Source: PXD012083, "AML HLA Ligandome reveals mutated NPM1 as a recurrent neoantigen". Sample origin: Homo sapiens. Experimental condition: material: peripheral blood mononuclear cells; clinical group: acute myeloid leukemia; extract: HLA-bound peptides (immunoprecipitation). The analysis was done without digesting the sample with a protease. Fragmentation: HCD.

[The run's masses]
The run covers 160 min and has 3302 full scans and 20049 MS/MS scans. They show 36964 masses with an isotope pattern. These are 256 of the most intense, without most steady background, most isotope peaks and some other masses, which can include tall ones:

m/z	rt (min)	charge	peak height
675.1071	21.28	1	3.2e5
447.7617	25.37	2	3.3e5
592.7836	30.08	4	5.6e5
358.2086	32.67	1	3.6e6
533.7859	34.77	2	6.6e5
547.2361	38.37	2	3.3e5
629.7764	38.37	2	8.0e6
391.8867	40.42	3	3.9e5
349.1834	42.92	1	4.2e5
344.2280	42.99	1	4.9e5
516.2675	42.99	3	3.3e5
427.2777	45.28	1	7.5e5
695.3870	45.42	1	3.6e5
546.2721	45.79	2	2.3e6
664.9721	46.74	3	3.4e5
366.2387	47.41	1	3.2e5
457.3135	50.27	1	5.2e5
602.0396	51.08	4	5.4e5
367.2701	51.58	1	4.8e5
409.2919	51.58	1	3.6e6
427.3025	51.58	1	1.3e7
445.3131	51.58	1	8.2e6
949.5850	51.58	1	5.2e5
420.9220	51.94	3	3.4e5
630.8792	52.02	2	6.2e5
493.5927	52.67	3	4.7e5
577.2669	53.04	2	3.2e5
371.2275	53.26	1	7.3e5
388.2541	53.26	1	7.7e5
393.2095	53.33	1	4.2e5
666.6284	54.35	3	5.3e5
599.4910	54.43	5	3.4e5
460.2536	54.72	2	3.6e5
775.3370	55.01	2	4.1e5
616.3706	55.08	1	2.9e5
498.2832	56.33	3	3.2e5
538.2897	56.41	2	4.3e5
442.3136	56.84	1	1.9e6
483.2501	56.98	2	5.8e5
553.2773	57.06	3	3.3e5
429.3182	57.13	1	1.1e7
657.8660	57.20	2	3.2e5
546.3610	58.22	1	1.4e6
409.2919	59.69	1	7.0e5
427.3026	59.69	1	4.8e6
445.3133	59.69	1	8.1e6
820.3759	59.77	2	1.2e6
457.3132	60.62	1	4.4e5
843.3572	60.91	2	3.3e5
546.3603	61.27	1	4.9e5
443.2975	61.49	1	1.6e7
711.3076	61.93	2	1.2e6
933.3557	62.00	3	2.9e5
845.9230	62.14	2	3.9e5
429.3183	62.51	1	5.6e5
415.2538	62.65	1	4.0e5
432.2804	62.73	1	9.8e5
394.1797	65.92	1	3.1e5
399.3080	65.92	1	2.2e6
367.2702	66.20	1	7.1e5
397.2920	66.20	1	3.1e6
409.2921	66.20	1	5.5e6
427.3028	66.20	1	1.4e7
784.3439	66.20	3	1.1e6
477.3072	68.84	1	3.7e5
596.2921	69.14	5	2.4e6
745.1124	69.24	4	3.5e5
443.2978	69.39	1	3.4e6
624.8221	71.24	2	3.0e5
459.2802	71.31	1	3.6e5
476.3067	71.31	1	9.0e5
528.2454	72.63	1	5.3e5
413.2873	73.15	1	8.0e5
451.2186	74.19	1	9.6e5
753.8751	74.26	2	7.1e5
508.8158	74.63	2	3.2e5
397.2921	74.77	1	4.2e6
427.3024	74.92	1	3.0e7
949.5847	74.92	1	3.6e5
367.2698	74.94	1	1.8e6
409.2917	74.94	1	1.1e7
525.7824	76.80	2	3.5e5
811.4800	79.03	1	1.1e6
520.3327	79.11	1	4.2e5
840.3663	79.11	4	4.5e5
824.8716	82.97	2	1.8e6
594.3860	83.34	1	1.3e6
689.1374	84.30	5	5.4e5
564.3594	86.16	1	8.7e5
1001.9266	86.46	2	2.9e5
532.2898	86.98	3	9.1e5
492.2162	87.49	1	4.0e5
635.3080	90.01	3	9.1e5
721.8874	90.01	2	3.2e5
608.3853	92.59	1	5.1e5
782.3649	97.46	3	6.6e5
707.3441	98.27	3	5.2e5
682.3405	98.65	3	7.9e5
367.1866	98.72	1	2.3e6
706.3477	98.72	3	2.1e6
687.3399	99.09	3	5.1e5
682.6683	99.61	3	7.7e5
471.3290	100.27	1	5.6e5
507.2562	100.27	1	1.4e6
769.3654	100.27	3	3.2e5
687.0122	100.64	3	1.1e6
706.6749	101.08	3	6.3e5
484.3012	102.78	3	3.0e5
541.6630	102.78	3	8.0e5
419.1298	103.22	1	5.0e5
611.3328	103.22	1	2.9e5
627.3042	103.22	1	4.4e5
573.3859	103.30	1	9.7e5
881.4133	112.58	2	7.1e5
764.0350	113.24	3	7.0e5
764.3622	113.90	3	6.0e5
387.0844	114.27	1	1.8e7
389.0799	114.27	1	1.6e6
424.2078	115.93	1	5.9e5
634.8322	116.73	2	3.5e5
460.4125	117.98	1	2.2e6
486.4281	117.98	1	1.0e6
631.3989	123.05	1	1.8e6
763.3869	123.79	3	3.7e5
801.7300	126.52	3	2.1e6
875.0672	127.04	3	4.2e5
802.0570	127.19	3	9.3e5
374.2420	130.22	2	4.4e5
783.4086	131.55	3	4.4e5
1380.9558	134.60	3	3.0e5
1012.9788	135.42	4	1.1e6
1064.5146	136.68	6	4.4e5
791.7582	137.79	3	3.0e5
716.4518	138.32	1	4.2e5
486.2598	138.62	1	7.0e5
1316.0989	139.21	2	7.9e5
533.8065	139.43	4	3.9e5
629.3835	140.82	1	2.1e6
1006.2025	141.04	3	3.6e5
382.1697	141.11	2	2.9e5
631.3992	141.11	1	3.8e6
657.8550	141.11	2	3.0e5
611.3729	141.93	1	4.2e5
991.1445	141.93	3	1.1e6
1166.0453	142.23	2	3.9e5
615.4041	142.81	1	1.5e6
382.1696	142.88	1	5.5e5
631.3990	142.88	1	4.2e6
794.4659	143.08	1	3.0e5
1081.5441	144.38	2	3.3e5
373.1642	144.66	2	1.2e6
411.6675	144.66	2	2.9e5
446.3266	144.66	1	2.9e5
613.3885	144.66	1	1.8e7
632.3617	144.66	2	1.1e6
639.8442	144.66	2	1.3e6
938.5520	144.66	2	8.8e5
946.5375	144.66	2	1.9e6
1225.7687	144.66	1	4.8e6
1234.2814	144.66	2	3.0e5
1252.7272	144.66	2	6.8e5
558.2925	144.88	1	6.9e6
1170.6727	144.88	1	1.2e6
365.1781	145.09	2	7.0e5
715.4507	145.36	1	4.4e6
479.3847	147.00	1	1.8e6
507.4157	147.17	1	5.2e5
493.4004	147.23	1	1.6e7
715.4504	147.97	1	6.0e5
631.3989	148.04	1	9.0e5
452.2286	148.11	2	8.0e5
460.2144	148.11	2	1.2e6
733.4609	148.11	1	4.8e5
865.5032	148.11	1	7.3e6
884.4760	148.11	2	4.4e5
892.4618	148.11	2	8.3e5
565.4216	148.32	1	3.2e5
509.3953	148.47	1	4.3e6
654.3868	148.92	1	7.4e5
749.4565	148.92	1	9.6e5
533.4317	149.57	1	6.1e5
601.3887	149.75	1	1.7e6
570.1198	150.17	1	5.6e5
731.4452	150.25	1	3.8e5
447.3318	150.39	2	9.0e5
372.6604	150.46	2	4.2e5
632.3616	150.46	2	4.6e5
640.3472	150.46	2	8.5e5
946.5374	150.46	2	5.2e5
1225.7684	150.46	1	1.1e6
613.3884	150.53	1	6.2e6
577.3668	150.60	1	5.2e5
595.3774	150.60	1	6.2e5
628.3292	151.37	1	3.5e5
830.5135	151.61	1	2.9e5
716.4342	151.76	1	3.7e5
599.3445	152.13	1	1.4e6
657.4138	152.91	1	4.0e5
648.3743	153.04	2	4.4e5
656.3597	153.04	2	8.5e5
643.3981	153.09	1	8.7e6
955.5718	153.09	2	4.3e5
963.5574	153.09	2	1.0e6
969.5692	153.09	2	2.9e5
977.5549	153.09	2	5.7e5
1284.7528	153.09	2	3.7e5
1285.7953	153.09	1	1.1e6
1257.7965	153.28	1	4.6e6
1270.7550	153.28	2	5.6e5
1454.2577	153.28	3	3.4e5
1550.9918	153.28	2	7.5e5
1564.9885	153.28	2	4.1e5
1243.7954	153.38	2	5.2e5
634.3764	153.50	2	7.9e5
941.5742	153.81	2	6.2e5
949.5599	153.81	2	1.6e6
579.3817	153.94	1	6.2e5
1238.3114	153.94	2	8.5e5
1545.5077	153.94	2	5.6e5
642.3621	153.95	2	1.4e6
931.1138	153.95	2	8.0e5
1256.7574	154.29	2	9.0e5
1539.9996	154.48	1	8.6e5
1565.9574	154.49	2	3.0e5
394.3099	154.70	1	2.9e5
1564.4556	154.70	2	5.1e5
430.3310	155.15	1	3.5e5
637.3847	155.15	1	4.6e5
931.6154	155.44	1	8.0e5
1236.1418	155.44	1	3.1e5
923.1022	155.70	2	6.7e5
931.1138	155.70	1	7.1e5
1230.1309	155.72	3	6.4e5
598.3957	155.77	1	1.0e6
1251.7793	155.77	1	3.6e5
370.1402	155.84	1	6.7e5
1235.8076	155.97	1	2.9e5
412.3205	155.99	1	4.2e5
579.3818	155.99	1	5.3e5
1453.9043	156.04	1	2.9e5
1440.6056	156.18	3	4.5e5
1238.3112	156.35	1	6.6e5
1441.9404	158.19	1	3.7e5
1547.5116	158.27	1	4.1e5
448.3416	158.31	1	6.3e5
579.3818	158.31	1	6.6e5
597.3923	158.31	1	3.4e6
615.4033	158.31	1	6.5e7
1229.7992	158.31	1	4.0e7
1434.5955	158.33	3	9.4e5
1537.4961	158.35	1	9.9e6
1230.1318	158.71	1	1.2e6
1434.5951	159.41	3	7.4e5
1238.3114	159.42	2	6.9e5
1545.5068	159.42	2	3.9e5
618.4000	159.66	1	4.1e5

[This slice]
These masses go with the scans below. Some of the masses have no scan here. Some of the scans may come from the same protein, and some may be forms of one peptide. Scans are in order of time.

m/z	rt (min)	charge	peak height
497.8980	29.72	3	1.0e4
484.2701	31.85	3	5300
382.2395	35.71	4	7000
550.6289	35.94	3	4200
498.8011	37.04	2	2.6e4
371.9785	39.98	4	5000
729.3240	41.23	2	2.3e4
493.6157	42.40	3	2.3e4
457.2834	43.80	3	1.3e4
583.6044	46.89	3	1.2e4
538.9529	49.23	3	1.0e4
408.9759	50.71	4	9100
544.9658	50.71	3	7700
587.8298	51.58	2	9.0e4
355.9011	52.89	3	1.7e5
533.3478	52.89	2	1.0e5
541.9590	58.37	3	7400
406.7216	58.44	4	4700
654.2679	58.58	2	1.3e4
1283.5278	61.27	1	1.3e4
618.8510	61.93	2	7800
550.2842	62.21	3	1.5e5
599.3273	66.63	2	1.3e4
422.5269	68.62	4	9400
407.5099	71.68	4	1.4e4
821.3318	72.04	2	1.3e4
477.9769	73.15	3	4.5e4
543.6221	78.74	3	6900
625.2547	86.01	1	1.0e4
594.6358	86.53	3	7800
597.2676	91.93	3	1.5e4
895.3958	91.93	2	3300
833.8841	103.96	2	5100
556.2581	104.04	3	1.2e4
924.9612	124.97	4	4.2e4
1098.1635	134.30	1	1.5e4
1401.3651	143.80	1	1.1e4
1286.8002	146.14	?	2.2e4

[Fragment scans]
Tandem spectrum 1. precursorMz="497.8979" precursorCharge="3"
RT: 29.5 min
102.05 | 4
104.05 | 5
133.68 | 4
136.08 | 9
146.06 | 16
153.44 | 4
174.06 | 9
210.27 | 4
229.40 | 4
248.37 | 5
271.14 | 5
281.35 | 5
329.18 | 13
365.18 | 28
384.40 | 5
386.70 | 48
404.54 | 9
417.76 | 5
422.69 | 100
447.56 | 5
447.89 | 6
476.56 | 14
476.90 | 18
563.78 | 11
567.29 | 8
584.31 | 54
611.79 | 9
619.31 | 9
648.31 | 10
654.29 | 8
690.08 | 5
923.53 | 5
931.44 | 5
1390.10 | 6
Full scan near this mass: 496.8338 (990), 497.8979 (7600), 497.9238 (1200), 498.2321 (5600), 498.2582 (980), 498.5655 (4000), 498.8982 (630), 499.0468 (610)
Ions assigned:
648.31,y6
174.06,b1
365.18,b5++
422.69,b6++
584.31,y6-CH4SO
611.79,b10-NH3++
146.06,a1
476.56,parent-CH4SO+++
104.05,imm M
476.90,parent-CH4SO+++ M+1
Best hit: [Acetyl]-MQRRDDPAARM[Oxidation]S
Probability correct: 0.90

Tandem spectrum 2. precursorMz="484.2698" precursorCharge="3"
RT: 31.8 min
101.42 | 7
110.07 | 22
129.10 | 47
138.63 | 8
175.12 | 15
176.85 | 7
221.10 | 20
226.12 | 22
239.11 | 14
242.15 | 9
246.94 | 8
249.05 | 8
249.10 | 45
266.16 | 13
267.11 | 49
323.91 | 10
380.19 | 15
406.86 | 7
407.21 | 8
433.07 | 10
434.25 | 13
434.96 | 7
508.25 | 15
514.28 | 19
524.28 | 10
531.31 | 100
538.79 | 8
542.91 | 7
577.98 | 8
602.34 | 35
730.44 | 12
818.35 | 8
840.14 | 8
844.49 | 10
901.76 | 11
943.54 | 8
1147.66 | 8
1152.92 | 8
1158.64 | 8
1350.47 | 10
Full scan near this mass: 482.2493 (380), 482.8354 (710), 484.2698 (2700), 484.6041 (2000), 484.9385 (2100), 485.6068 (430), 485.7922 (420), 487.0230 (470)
Ions assigned:
175.12,y1
434.25,y3
531.31,y4
266.16,y4++
602.34,y5
730.44,y6
844.49,y7
943.54,y8
267.11,b2
380.19,b3
508.25,b4
514.28,y4-NH3
249.10,b2-H2O
239.11,a2
242.15,internal IQ
110.07,imm H
Best hit: EHIQVNKAPKMR
Probability correct: 0.99

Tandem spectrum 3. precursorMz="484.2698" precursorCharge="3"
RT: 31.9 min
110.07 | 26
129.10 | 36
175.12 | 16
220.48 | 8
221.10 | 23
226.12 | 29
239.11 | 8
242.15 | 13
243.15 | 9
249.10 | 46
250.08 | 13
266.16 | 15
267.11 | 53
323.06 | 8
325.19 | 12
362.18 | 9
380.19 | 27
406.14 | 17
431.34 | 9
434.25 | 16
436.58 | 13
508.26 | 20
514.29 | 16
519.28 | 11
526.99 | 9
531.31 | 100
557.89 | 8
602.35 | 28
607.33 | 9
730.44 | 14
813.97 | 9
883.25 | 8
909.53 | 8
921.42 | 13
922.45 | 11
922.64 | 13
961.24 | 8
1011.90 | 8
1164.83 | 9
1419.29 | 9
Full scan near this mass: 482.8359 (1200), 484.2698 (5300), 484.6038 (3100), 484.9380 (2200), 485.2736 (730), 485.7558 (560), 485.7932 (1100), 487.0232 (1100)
The same precursor as scan 2 and at about the same time. Recurring here: scan 2's b3, b4, y1, y3, y4, y4++, y5 and y6.
Ions assigned:
175.12,y1
434.25,y3
531.31,y4
266.16,y4++
602.35,y5
730.44,y6
267.11,b2
380.19,b3
508.26,b4
607.33,b5
514.29,y4-NH3
249.10,b2-H2O
362.18,b3-H2O
239.11,a2
242.15,internal IQ
110.07,imm H
Best hit: EHIQVNKAPKMR
Probability correct: 0.99

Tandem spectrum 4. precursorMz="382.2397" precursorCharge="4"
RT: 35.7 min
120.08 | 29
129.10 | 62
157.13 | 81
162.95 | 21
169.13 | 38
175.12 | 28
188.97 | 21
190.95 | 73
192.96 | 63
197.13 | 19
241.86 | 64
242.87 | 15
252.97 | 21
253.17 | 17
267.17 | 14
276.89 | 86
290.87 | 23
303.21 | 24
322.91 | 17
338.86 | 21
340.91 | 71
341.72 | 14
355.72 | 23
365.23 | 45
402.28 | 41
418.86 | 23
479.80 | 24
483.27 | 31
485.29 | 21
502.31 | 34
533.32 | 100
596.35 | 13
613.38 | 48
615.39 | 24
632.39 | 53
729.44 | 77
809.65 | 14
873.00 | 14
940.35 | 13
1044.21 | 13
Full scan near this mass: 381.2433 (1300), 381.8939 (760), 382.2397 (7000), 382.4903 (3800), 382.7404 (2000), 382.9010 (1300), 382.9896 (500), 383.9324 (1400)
Ions assigned:
175.12,y1
303.21,y2
402.28,y3
533.32,y4
267.17,y4++
632.39,y5
729.44,y6
365.23,y6++
157.13,a2
485.29,internal LRSQ
Best hit: AILRSQKPVMVKR
Probability correct: 0.99

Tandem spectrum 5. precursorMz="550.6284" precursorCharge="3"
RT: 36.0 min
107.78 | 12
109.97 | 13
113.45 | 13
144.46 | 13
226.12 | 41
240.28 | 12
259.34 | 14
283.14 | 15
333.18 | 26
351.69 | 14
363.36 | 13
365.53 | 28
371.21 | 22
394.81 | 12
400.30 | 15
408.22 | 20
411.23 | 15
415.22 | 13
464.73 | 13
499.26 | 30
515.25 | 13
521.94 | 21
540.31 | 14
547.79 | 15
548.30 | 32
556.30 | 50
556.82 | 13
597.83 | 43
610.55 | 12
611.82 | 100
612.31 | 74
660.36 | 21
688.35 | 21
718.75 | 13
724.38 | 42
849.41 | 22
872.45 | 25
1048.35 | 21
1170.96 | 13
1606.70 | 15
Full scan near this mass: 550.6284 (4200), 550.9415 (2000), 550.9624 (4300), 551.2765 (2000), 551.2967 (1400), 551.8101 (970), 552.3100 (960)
Ions assigned:
556.30,y5
499.26,b9++
547.79,b10++
611.82,b11++
660.36,b12++
724.38,b13++
411.23,y4-NH3
Best hit: SGGRRKEEPPQPQLA
Probability correct: 0.90

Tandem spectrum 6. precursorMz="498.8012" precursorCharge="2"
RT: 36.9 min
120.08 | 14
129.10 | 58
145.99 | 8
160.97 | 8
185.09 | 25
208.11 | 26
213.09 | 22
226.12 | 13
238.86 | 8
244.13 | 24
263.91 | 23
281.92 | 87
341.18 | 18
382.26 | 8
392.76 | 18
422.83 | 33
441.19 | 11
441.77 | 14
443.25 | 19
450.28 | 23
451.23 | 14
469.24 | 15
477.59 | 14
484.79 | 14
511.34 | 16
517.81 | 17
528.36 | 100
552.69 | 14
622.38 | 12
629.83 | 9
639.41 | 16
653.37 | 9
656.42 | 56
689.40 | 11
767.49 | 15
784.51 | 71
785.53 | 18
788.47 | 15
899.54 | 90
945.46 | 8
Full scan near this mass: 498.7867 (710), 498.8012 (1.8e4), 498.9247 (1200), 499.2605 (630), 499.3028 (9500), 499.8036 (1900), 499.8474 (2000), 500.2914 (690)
Ions assigned:
528.36,y4
656.42,y5
784.51,y6
392.76,y6++
899.54,y7
450.28,y7++
213.09,b2
341.18,b3
469.24,b4
129.10,y1-H2O
511.34,y4-NH3
767.49,y6-NH3
441.77,y7-NH3++
451.23,b4-H2O
226.12,b4-H2O++
185.09,a2
244.13,internal DK
382.26,internal PRK
Best hit: PDKQPRKK
Probability correct: 0.98

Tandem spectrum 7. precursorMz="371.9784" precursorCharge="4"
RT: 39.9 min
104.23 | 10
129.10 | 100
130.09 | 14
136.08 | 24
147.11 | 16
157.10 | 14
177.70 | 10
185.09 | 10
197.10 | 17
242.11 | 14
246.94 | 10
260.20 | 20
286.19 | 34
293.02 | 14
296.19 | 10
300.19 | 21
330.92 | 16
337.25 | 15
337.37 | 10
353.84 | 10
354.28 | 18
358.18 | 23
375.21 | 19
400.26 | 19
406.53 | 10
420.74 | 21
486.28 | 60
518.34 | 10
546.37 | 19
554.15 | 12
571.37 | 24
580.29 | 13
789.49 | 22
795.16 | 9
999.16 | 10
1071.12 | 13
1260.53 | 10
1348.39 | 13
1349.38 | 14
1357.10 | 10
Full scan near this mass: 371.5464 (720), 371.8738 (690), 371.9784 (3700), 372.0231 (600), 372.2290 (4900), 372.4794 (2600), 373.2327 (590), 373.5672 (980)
Ions assigned:
147.11,y1
260.20,y2
546.37,y5
789.49,y8
296.19,y9+++
358.18,b4
486.28,b5
300.19,b6++
420.74,b9++
129.10,y1-H2O
130.09,y1-NH3
197.10,b2-NH3
400.26,internal SAKL
Best hit: GRSGKLPSGVSAKLK
Probability correct: 0.99

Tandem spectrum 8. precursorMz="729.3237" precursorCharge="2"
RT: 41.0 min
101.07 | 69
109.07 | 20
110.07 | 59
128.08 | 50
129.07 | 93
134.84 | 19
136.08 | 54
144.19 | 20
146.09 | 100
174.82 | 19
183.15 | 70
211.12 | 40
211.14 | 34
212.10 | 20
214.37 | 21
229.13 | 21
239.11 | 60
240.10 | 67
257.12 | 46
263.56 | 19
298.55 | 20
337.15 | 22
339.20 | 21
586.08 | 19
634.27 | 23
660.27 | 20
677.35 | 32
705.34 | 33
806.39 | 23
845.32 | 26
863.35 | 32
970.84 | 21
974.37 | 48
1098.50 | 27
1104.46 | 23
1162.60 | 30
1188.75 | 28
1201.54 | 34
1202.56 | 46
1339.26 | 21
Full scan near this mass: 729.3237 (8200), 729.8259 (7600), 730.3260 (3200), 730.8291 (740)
Ions assigned:
634.27,y6
863.35,y9
1104.46,y11
1201.54,y12
257.12,b2
845.32,y9-H2O
974.37,y10-NH3
239.11,b2-H2O
240.10,b2-NH3
337.15,b3-NH3
806.39,b8-H2O
1202.56,b12-NH3
101.07,a1
229.13,a2
183.15,internal PL-CO
211.14,internal PL
110.07,imm H
136.08,imm Y
Best hit: QQPLQGGDHSGNYG
Probability correct: 0.90

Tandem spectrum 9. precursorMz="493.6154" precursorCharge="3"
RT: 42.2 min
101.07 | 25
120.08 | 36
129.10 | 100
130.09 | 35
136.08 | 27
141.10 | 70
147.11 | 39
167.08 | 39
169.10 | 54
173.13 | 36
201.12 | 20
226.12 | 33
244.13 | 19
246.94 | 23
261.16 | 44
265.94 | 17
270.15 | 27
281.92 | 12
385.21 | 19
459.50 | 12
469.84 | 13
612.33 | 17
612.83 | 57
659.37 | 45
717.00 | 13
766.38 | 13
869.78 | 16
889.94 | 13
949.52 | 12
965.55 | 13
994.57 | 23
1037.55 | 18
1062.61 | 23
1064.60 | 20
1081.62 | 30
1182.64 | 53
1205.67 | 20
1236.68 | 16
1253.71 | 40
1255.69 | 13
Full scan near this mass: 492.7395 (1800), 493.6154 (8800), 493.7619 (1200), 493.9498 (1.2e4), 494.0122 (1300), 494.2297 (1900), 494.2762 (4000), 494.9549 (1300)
Ions assigned:
147.11,y1
261.16,y2
994.57,y8
1081.62,y9
1182.64,y10
1253.71,y11
129.10,y1-H2O
130.09,y1-NH3
244.13,y2-NH3
1236.68,y11-NH3
270.15,internal PAT
136.08,imm Y
Best hit: KPATSYVRTTINK
Probability correct: 0.99

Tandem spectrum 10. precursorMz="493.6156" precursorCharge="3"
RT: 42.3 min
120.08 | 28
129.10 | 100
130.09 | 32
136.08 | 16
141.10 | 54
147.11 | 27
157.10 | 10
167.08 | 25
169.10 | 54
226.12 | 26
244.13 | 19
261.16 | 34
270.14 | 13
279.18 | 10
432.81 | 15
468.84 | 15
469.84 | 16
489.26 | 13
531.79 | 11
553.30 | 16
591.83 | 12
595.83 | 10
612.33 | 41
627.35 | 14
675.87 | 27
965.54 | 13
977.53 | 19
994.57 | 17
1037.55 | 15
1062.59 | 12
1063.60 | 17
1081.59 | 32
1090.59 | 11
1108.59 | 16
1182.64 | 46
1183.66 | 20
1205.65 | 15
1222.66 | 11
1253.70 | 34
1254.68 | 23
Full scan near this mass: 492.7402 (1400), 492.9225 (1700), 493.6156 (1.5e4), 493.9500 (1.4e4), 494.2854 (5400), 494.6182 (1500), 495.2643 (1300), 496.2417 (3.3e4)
The same precursor as scan 9 and at about the same time. Shared peaks include scan 9's y1, y2, y8, y9, y10 and y11.
Ions assigned:
147.11,y1
261.16,y2
994.57,y8
1081.59,y9
1182.64,y10
591.83,y10++
1253.70,y11
627.35,y11++
675.87,y12++
553.30,b10++
129.10,y1-H2O
130.09,y1-NH3
244.13,y2-NH3
977.53,y8-NH3
1063.60,y9-H2O
279.18,b3-H2O
270.14,internal PAT
136.08,imm Y
Best hit: KPATSYVRTTINK
Probability correct: 0.99

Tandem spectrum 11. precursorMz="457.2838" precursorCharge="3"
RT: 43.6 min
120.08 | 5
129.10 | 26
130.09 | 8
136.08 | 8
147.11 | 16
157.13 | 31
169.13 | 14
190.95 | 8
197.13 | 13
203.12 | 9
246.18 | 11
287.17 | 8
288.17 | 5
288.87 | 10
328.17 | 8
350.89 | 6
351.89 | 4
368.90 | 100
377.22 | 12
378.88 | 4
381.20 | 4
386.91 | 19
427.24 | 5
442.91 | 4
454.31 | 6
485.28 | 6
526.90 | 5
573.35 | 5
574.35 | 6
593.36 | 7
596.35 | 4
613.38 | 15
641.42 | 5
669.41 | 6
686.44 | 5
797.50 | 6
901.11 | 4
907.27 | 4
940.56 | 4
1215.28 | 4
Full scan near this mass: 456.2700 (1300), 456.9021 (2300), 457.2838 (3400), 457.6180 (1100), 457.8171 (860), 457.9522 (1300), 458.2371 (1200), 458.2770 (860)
Compared with scan 4, the neutral mass is about 156.10 Da lighter. Shifted by that mass, divided by the ion's charge: that scan's y2 to 147.11 (y1 here), y3 to 246.18 (y2 here), y4 to 377.22 (y3 here), y6 to 573.35 (y5 here), y6++ to 287.17 (y5++ here).
Ions assigned:
147.11,y1
246.18,y2
377.22,y3
573.35,y5
287.17,y5++
593.36,y10++
454.31,b4
669.41,b6
797.50,b7
129.10,y1-H2O
130.09,y1-NH3
157.13,a2
328.17,internal PVM
427.24,internal PVMV
485.28,internal LRSQ
Best hit: AILRSQKPVMVK
Probability correct: 0.99

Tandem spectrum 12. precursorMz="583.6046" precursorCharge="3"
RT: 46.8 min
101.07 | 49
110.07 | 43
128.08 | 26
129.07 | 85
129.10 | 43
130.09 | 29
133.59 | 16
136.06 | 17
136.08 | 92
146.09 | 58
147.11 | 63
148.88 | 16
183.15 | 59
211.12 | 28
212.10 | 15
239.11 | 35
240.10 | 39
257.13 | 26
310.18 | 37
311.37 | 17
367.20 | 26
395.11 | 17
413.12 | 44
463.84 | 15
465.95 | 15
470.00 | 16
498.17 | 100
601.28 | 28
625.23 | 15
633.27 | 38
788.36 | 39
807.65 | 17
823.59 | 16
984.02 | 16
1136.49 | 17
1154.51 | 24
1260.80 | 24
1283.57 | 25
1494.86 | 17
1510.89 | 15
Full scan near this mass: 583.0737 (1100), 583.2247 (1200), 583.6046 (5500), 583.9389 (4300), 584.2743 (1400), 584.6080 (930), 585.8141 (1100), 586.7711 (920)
Ions assigned:
147.11,y1
310.18,y2
367.20,y3
788.36,y7
257.13,b2
129.10,y1-H2O
130.09,y1-NH3
1136.49,y11-H2O
633.27,y12-NH3++
239.11,b2-H2O
240.10,b2-NH3
601.28,b12-H2O++
101.07,a1
110.07,imm H
136.08,imm Y
Best hit: QQPLQGGDHSGNYGYK
Probability correct: 0.90

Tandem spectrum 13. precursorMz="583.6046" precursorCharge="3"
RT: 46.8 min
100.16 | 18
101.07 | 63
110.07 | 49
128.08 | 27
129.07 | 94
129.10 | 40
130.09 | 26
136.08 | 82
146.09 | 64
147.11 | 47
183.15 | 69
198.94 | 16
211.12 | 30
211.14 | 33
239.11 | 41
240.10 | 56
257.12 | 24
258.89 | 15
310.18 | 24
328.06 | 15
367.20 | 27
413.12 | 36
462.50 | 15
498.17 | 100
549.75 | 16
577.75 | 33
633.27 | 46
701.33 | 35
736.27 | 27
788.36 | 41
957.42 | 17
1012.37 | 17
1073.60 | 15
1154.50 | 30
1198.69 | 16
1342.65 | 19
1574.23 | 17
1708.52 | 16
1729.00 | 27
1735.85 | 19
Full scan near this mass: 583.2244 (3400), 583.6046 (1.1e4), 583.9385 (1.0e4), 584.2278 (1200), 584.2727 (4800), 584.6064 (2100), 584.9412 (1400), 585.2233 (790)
Same precursor as scan 12 and at about the same time. Shared peaks include that scan's b2, y1, y2, y3 and y7.
Ions assigned:
147.11,y1
310.18,y2
367.20,y3
701.33,y6
788.36,y7
1154.50,y11
577.75,y11++
257.12,b2
129.10,y1-H2O
130.09,y1-NH3
633.27,y12-NH3++
239.11,b2-H2O
240.10,b2-NH3
101.07,a1
183.15,internal PL-CO
211.14,internal PL
110.07,imm H
136.08,imm Y
Best hit: QQPLQGGDHSGNYGYK
Probability correct: 0.90

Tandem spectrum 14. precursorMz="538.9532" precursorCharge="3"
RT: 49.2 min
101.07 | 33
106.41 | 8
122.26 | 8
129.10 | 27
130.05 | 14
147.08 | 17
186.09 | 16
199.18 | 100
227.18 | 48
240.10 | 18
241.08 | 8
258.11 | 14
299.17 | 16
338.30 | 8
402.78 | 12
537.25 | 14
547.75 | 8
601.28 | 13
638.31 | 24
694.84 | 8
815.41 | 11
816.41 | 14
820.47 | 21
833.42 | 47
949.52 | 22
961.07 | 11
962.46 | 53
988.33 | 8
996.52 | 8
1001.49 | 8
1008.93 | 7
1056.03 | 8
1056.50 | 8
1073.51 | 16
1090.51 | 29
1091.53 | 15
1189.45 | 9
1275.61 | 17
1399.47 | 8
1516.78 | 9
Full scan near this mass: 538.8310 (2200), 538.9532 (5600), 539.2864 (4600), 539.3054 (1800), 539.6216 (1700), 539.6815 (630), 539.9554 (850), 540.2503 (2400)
Ions assigned:
147.08,y1
833.42,y7
962.46,y8
1090.51,y9
1275.61,y11
638.31,y11++
694.84,y12++
227.18,b2
130.05,y1-NH3
258.11,y2-H2O
815.41,y7-H2O
537.25,y9-NH3++
601.28,y10-NH3++
199.18,a2
186.09,internal GQ
299.17,internal LGQ
101.07,imm Q
Best hit: LLLGQQEGDRTKEQ
Probability correct: 0.90

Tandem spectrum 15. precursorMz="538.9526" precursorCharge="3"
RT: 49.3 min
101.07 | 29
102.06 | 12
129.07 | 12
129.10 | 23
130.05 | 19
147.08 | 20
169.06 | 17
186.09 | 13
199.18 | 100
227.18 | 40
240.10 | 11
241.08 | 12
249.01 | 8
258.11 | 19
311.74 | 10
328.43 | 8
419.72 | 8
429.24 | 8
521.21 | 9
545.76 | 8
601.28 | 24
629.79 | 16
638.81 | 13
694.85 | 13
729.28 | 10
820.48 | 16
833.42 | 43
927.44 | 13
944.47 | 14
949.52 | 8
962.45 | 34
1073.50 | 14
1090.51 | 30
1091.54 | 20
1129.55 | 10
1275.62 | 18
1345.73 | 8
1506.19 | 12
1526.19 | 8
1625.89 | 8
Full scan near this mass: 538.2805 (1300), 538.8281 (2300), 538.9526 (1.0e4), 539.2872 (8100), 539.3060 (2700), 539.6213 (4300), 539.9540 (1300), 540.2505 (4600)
The same precursor as scan 14 and at about the same time. Shared peaks include scan 14's b2, y1, y7, y8, y9, y11 and y12++.
Ions assigned:
147.08,y1
833.42,y7
962.45,y8
1090.51,y9
545.76,y9++
1275.62,y11
694.85,y12++
227.18,b2
129.07,y1-H2O
130.05,y1-NH3
258.11,y2-H2O
944.47,y8-H2O
1073.50,y9-NH3
601.28,y10-NH3++
629.79,y11-NH3++
199.18,a2
186.09,internal GQ
101.07,imm Q
102.06,imm E
Best hit: LLLGQQEGDRTKEQ
Probability correct: 0.90

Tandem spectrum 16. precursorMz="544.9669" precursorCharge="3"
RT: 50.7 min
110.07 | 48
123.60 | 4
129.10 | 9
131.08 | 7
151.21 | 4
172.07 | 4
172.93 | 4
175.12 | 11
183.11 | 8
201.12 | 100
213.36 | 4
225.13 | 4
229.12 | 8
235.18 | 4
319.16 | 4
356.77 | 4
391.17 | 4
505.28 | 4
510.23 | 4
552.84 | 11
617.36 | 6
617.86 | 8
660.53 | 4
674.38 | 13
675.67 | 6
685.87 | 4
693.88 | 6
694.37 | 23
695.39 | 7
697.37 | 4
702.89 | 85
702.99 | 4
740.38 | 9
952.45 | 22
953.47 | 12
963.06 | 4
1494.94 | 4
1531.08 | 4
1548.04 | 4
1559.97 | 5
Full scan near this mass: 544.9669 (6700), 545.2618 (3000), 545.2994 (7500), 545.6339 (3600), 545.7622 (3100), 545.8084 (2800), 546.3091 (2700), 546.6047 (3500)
Ions assigned:
175.12,y1
552.84,y8++
617.36,y9++
674.38,y10++
702.89,y11++
229.12,b2
693.88,y11-H2O++
694.37,y11-NH3++
201.12,a2
172.07,internal GN
617.86,y9++ M+1
Best hit: DLGNEERKQKFLR
Probability correct: 0.90

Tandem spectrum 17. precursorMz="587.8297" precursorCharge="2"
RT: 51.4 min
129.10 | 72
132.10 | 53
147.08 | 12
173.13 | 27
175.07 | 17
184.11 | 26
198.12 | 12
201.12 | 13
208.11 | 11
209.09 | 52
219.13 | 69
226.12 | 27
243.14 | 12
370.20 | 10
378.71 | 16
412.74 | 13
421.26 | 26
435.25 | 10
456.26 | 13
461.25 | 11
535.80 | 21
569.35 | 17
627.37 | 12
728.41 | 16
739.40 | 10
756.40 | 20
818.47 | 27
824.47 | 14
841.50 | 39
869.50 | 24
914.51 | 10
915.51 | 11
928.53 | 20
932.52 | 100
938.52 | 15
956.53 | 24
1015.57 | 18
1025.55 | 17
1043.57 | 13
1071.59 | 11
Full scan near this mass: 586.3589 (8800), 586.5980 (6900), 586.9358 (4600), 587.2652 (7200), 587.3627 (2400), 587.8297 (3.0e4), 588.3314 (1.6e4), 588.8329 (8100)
Ions assigned:
132.10,y1
219.13,y2
818.47,y8
932.52,y9
243.14,b2
756.40,b7
378.71,b7++
869.50,b8
435.25,b8++
956.53,b9
1043.57,b10
201.12,y2-H2O
914.51,y9-H2O
226.12,b2-NH3
739.40,b7-NH3
370.20,b7-NH3++
938.52,b9-H2O
1025.55,b10-H2O
841.50,a8
928.53,a9
1015.57,a10
147.08,internal SS-CO
175.07,internal SS
915.51,y9-H2O M+1
Best hit: NKNARATLSSI
Probability correct: 0.99

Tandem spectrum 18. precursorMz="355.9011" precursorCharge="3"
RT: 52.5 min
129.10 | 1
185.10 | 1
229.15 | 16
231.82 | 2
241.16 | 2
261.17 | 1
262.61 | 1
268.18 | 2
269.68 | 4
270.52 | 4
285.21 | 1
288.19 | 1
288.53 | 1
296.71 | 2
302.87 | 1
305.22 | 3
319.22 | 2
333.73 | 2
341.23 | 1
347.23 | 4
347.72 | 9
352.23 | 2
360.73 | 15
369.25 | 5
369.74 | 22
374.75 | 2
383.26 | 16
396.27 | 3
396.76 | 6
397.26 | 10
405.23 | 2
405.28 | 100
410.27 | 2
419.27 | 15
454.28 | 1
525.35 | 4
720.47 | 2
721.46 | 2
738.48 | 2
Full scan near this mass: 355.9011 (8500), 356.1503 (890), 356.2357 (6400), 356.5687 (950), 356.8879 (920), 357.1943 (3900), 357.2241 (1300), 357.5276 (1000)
Ions assigned:
229.15,y2
285.21,b2
269.68,b4++
319.22,b5++
738.48,b6
369.74,b6++
419.27,b7++
268.18,b2-NH3
261.17,b4-NH3++
720.47,b6-H2O
360.73,b6-H2O++
410.27,b7-H2O++
454.28,internal PRVT
Best hit: KRPRVTVPL
Probability correct: 0.99

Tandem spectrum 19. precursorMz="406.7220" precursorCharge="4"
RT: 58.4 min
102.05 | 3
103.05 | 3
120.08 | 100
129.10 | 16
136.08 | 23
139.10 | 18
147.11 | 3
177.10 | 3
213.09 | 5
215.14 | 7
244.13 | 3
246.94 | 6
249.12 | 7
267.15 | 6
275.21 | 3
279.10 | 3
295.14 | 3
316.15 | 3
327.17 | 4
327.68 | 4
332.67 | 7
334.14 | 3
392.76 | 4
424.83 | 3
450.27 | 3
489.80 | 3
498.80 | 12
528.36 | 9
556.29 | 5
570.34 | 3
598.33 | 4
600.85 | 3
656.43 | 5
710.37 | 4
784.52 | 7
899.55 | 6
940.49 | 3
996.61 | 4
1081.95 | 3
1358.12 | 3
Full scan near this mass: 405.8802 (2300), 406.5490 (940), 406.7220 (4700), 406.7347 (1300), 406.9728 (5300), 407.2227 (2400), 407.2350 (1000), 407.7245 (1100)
Compared with scan 6, this peptide measures about 627.27 Da heavier. Shared peaks include scan 6's y4, y5, y6, y6++, y7 and y7++.
Ions assigned:
147.11,y1
275.21,y2
528.36,y4
656.43,y5
784.52,y6
392.76,y6++
899.55,y7
450.27,y7++
996.61,y8
498.80,y8++
600.85,y10++
295.14,b2
129.10,y1-H2O
489.80,y8-H2O++
267.15,a2
213.09,internal PD
244.13,internal DK
334.14,internal FEG
102.05,imm E
120.08,imm F
Best hit: FFEGFPDKQPRKK
Probability correct: 0.99

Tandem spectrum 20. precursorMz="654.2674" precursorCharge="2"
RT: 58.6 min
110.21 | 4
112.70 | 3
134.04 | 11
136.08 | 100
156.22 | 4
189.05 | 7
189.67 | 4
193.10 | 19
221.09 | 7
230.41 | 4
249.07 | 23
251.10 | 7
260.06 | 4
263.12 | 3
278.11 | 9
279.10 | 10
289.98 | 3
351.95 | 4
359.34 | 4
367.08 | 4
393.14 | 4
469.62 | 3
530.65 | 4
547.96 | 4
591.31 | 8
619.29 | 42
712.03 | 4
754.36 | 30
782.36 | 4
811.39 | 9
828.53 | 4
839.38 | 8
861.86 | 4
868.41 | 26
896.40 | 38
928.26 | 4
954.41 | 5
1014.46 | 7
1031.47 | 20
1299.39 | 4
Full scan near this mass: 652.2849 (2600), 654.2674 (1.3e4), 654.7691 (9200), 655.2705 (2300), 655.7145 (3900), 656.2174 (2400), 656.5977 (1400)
Ions assigned:
134.04,y1
249.07,y2
619.29,b7
782.36,b8
839.38,b9
896.40,b10
754.36,a8
811.39,a9
868.41,a10
193.10,internal YG-CO
221.09,internal YG
251.10,internal YD-CO
278.11,internal YGG
279.10,internal YD
393.14,internal GGYD
136.08,imm Y
Best hit: RGAYGGGYGGYDD
Probability correct: 0.99

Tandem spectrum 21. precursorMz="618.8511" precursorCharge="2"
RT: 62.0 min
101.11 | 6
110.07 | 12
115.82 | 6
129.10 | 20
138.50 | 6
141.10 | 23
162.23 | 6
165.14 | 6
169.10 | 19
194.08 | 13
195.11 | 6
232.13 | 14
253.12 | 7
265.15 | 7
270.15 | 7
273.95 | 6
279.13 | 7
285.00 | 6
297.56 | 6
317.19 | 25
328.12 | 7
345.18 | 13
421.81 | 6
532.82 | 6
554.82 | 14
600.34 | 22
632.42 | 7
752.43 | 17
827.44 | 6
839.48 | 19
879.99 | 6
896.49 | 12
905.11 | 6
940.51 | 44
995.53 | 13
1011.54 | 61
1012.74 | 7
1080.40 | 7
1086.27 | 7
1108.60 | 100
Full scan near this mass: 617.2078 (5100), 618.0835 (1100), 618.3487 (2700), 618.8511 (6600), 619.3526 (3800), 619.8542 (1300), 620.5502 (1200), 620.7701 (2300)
Relative to scan 10, the neutral mass is about 242.14 Da lighter. Moved by the same mass: scan 10's y8 to 752.43 (y6 here), y10 to 940.51 (y8 here), y11 to 1011.54 (y9 here).
Ions assigned:
752.43,y6
940.51,y8
1011.54,y9
1108.60,y10
101.11,a1
141.10,internal PA-CO
169.10,internal PA
270.15,internal PAT
Best hit: KPATSYVRTTI
Probability correct: 0.99

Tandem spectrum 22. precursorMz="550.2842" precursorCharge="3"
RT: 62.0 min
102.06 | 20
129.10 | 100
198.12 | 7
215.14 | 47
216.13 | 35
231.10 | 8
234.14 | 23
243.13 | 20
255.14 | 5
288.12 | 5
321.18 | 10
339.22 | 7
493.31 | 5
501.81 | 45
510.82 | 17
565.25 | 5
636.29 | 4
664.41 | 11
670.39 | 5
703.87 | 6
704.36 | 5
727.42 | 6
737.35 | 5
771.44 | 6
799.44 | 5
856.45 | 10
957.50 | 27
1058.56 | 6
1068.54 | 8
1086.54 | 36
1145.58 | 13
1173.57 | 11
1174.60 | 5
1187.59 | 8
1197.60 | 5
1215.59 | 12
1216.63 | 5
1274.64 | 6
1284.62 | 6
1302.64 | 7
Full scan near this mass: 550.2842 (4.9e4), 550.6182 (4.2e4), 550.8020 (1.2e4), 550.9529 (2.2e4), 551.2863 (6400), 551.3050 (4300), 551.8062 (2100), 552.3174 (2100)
Ions assigned:
231.10,y2
288.12,y3
703.87,y15++
243.13,b2
215.14,a2
102.06,imm E
Best hit: LEHLSPGLALGAMAGPD
Probability correct: 0.45
Other candidates: other, probability 0.55

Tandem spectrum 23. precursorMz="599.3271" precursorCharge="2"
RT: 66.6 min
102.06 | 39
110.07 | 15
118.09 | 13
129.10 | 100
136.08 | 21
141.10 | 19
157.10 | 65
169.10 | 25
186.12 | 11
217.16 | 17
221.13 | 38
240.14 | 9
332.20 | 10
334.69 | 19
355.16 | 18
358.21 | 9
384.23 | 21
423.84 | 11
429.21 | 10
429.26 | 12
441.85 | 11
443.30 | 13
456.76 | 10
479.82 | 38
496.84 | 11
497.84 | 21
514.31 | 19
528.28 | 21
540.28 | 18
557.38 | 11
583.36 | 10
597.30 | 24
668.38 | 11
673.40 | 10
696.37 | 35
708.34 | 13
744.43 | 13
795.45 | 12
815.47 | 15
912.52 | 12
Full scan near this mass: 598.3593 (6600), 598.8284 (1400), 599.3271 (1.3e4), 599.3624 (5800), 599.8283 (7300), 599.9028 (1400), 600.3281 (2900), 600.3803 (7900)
Ions assigned:
118.09,y1
217.16,y2
673.40,y7
744.43,y8
815.47,y9
912.52,y10
456.76,y10++
157.10,b2
129.10,a2
240.14,internal PAA
355.16,internal PAAD
540.28,internal PAADGK
102.06,imm E
Best hit: GVEPAADGKGVVV
Probability correct: 0.99

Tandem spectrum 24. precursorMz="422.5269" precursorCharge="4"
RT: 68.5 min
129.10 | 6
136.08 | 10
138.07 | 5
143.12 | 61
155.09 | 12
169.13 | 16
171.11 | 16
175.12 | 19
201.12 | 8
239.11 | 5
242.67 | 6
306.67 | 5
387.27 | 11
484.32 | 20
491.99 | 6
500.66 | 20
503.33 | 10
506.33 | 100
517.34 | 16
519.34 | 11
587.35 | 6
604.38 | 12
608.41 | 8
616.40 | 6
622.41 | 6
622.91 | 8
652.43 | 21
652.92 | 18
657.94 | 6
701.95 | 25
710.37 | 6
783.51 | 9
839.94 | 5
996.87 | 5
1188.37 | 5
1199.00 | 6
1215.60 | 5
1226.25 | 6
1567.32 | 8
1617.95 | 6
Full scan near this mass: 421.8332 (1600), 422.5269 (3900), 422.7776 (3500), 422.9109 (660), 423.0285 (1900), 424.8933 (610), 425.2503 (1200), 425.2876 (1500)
Ions assigned:
175.12,y1
387.27,y3
484.32,y4
242.67,y4++
783.51,y7
506.33,y13+++
171.11,b2
701.95,y12-NH3++
143.12,a2
201.12,internal VT
Best hit: AVPVKRPRVTVPLVR
Probability correct: 0.90

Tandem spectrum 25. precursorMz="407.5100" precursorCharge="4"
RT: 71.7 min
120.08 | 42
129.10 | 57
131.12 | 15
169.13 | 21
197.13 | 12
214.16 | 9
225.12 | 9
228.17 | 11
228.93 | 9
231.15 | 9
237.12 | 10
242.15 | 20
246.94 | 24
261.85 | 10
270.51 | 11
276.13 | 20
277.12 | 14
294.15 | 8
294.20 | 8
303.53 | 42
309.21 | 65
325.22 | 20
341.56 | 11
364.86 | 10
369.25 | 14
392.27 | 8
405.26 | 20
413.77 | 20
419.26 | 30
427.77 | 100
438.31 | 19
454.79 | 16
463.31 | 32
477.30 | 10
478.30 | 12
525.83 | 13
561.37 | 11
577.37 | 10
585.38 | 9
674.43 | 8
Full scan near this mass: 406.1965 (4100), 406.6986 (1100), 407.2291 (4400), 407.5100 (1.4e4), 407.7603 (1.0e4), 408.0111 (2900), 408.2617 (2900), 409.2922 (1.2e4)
Ions assigned:
237.12,y2
478.30,y4
577.37,y5
674.43,y6
427.77,b7++
477.30,b8++
525.83,b9++
120.08,b2-NH3++
419.26,b7-NH3++
325.22,internal PVK
438.31,internal PVKL
Best hit: VRRVKTNVPVKLFA
Probability correct: 0.90

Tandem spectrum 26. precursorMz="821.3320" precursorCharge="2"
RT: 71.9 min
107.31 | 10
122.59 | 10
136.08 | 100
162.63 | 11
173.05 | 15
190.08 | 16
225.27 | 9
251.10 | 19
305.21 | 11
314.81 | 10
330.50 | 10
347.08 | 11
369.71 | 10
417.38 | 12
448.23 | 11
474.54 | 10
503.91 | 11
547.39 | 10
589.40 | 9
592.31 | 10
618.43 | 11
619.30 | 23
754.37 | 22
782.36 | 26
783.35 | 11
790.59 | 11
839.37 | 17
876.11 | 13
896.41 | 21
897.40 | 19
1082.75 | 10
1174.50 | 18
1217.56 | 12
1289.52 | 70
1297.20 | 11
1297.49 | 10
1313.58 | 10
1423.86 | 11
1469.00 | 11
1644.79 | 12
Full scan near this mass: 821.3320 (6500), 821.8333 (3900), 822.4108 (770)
Relative to scan 20, this peptide measures about 334.13 Da heavier. Recurring here: that scan's b7, b8, b9 and b10.
Ions assigned:
190.08,y2
448.23,b4
619.30,b7
782.36,b8
839.37,b9
896.41,b10
1174.50,b12
1289.52,b13
173.05,y2-NH3
754.37,a8
136.08,imm Y
Best hit: RGAYGGGYGGYDDYNG
Probability correct: 0.99

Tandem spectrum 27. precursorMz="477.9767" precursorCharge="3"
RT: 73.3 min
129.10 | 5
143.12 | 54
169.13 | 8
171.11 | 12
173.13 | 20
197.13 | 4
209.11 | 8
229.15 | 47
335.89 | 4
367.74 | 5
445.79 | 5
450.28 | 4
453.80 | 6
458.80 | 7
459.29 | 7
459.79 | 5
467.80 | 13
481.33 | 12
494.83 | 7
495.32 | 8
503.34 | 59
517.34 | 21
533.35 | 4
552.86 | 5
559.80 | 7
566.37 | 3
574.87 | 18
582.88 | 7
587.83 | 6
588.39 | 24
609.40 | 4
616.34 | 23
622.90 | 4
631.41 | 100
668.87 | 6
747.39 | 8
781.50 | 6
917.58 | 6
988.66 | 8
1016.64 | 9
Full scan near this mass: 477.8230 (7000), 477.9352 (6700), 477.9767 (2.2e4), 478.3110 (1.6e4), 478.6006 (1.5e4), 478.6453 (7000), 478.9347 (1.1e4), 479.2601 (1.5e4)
Ions assigned:
229.15,y2
781.50,y7
533.35,y9++
582.88,y10++
631.41,y11++
171.11,b2
495.32,b5
552.86,b10++
622.90,y11-NH3++
143.12,a2
169.13,internal VP-CO
197.13,internal VP
481.33,internal PVKR
Best hit: AVPVKRPRVTVPL
Probability correct: 0.99

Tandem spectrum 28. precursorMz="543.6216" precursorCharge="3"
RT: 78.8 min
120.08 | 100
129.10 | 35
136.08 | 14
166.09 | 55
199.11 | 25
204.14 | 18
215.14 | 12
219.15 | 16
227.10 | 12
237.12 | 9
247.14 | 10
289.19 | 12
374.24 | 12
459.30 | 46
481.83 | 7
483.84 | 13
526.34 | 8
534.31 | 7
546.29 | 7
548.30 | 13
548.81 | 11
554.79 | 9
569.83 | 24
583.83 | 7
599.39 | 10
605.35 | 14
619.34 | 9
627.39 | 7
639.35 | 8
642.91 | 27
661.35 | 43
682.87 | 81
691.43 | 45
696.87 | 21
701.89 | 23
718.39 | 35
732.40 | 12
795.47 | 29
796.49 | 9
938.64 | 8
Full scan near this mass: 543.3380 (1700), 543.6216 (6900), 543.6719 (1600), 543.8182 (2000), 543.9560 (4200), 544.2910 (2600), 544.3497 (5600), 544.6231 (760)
Ions assigned:
166.09,y1
237.12,y2
701.89,y13++
227.10,b2
554.79,b10++
661.35,b12++
696.87,b13++
732.40,b14++
546.29,b10-NH3++
199.11,a2
120.08,imm F
Best hit: PEPRGSSQLRVNAAF
Probability correct: 0.90

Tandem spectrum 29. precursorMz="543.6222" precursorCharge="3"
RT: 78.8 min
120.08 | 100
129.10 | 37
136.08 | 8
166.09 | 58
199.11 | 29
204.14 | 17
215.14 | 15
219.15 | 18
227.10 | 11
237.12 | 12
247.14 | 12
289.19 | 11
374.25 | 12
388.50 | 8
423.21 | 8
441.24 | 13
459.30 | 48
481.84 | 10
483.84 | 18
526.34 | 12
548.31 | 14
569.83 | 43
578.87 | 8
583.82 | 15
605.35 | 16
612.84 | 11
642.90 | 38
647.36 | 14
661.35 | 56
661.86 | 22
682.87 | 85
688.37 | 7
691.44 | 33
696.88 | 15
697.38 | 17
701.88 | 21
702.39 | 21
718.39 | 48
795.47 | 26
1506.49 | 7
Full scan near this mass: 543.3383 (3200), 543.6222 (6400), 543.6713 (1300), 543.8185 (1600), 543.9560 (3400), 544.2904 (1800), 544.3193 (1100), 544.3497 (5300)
The same precursor as scan 28 and at about the same time. The peaks in common include scan 28's b2, b12++, b13++, y1, y2 and y13++.
Ions assigned:
166.09,y1
237.12,y2
701.88,y13++
227.10,b2
661.35,b12++
696.88,b13++
688.37,b13-NH3++
199.11,a2
120.08,imm F
697.38,b13++ M+1
702.39,y13++ M+1
Best hit: PEPRGSSQLRVNAAF
Probability correct: 0.90

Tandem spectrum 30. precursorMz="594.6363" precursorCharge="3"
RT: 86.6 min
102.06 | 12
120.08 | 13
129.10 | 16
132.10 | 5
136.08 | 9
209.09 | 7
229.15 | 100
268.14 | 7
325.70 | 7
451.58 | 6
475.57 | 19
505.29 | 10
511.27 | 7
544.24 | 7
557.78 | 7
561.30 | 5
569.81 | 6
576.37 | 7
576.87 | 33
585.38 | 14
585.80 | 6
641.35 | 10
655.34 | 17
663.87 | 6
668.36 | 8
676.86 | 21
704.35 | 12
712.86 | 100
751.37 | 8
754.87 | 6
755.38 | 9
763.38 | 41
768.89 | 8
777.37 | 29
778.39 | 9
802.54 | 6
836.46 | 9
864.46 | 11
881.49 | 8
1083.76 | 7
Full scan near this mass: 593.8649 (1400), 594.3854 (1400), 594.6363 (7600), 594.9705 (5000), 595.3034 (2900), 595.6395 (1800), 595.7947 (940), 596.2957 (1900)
Ions assigned:
132.10,y1
229.15,y2
268.14,b2
511.27,b4
505.29,b8++
569.81,b9++
655.34,b12++
712.86,b13++
777.37,b14++
751.37,b6-NH3
864.46,b7-NH3
561.30,b9-NH3++
102.06,imm E
Best hit: [Gln->pyro-Glu]-QRSRAWLKEGGGDEPL
Probability correct: 0.99

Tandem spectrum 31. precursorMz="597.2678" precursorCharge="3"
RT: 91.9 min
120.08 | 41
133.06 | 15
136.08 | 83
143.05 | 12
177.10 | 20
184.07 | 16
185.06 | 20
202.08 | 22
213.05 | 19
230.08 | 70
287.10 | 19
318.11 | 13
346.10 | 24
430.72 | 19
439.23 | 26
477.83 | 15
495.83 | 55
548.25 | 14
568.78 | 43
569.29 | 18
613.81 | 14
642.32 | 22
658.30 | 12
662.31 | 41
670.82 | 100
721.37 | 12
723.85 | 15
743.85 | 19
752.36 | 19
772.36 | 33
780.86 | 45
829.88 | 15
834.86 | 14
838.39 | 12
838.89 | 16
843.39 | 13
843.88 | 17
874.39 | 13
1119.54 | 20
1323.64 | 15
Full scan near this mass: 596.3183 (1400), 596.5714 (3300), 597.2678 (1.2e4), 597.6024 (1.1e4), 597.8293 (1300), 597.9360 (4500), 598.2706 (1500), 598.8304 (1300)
Ions assigned:
133.06,y1
721.37,y6
439.23,y7++
568.78,y10++
642.32,y11++
670.82,y12++
752.36,y13++
780.86,y14++
838.39,y15++
230.08,b2
287.10,b3
430.72,y7-NH3++
662.31,y12-NH3++
743.85,y13-NH3++
772.36,y14-NH3++
829.88,y15-NH3++
213.05,b2-NH3
202.08,a2
120.08,imm F
136.08,imm Y
838.89,y15++ M+1
Best hit: NDGYGFGSDRFGRDLN
Probability correct: 0.99

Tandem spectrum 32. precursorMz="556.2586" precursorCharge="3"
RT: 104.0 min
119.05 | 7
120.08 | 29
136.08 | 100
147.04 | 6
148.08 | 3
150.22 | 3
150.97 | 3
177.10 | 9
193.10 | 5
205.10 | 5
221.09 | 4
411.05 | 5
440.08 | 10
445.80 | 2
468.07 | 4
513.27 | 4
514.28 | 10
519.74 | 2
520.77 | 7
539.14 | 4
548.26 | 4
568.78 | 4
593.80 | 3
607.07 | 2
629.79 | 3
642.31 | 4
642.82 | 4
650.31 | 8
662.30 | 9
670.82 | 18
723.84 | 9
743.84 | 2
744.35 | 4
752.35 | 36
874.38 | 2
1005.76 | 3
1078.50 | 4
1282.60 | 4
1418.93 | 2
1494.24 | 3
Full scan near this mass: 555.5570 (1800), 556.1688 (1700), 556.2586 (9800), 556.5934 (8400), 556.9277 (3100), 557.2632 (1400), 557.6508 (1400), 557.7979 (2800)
Ions assigned:
520.77,y8++
650.31,y11++
723.84,y12++
752.35,y13++
221.09,b2
629.79,b11++
743.84,y13-NH3++
193.10,a2
177.10,internal GF-CO
205.10,internal GF
120.08,imm F
136.08,imm Y
744.35,y13-NH3++ M+1
Best hit: YGFGSDRFGRDLNY
Probability correct: 0.90

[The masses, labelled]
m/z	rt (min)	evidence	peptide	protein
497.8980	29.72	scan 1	[Acetyl]-MQRRDDPAARM[Oxidation]S	KHDRBS1
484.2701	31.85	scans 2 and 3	EHIQVNKAPKMR	RPL17
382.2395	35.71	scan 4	AILRSQKPVMVKR	RPL28
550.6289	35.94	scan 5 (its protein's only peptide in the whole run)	SGGRRKEEPPQPQLA	RAB5IF (rests on one peptide)
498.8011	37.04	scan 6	PDKQPRKK	S100A4
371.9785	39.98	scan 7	GRSGKLPSGVSAKLK	RRP12
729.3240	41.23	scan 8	QQPLQGGDHSGNYG	SYNCRIP
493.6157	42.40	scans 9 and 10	KPATSYVRTTINK	RPL28
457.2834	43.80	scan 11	AILRSQKPVMVK	RPL28
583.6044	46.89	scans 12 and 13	QQPLQGGDHSGNYGYK	SYNCRIP
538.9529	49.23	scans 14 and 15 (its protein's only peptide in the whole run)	LLLGQQEGDRTKEQ	SMPD2 (rests on one peptide)
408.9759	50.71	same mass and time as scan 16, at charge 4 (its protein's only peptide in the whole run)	DLGNEERKQKFLR	SMAP (rests on one peptide)
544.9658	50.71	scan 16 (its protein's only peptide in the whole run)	DLGNEERKQKFLR	SMAP (rests on one peptide)
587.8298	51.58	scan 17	NKNARATLSSI	RPL28
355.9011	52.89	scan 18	KRPRVTVPL	RALY
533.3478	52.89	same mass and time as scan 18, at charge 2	KRPRVTVPL	RALY
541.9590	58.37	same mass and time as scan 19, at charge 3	FFEGFPDKQPRKK	S100A4
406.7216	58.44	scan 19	FFEGFPDKQPRKK	S100A4
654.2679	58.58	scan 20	RGAYGGGYGGYDD	HNRNPH1 (or a close relative)
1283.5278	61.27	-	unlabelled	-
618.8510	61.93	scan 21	KPATSYVRTTI	RPL28
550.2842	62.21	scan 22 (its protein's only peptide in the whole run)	LEHLSPGLALGAMAGPD (only a guess)	POU4F2, if the peptide is right (rests on one peptide)
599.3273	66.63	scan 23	GVEPAADGKGVVV	RPL28
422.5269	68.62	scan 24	AVPVKRPRVTVPLVR	RALY
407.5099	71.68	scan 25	VRRVKTNVPVKLFA	RALY
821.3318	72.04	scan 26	RGAYGGGYGGYDDYNG	HNRNPH1
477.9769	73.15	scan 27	AVPVKRPRVTVPL	RALY
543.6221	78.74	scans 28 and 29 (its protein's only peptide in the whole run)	PEPRGSSQLRVNAAF	KRI1 (rests on one peptide)
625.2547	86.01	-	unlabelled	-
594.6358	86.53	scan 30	[Gln->pyro-Glu]-QRSRAWLKEGGGDEPL	RRP12
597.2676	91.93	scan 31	NDGYGFGSDRFGRDLN	HNRNPH1 (or a close relative)
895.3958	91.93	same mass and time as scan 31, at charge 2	NDGYGFGSDRFGRDLN	HNRNPH1 (or a close relative)
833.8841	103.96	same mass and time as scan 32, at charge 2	YGFGSDRFGRDLNY	HNRNPH1 (or a close relative)
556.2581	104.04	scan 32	YGFGSDRFGRDLNY	HNRNPH1 (or a close relative)
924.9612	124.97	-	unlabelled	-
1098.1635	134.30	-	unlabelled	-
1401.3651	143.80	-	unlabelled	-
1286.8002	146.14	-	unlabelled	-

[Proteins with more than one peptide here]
- Scans 4, 9, 10, 11, 17, 21 and 23: 6 peptides of Large ribosomal subunit protein eL28 (RPL28, P46779). These scans cover residues 50-62, 72-93 and 116-128 of its 137 residues.
- Scans 6 and 19: 2 peptides of Protein S100-A4 (S100A4, P26447). These scans cover residues 89-101 of its 101 residues.
- Scans 7 and 30: 2 peptides of RRP12-like protein (RRP12, Q5JTH9). These scans cover residues 2-16 and 1103-1118 of its 1297 residues.
- Scans 8, 12 and 13: 2 peptides of Heterogeneous nuclear ribonucleoprotein Q (SYNCRIP, O60506). These scans cover residues 592-607 of its 623 residues.
- Scans 18, 24, 25 and 27: 4 peptides of RNA-binding protein Raly (RALY, Q9UKM9). These scans cover residues 142-168 of its 306 residues.
- Scans 20, 26, 31 and 32: 4 peptides of Heterogeneous nuclear ribonucleoprotein H (HNRNPH1, P31943). These scans cover residues 233-248 and 250-266 of its 449 residues. 3 of the peptides could also come from a close relative.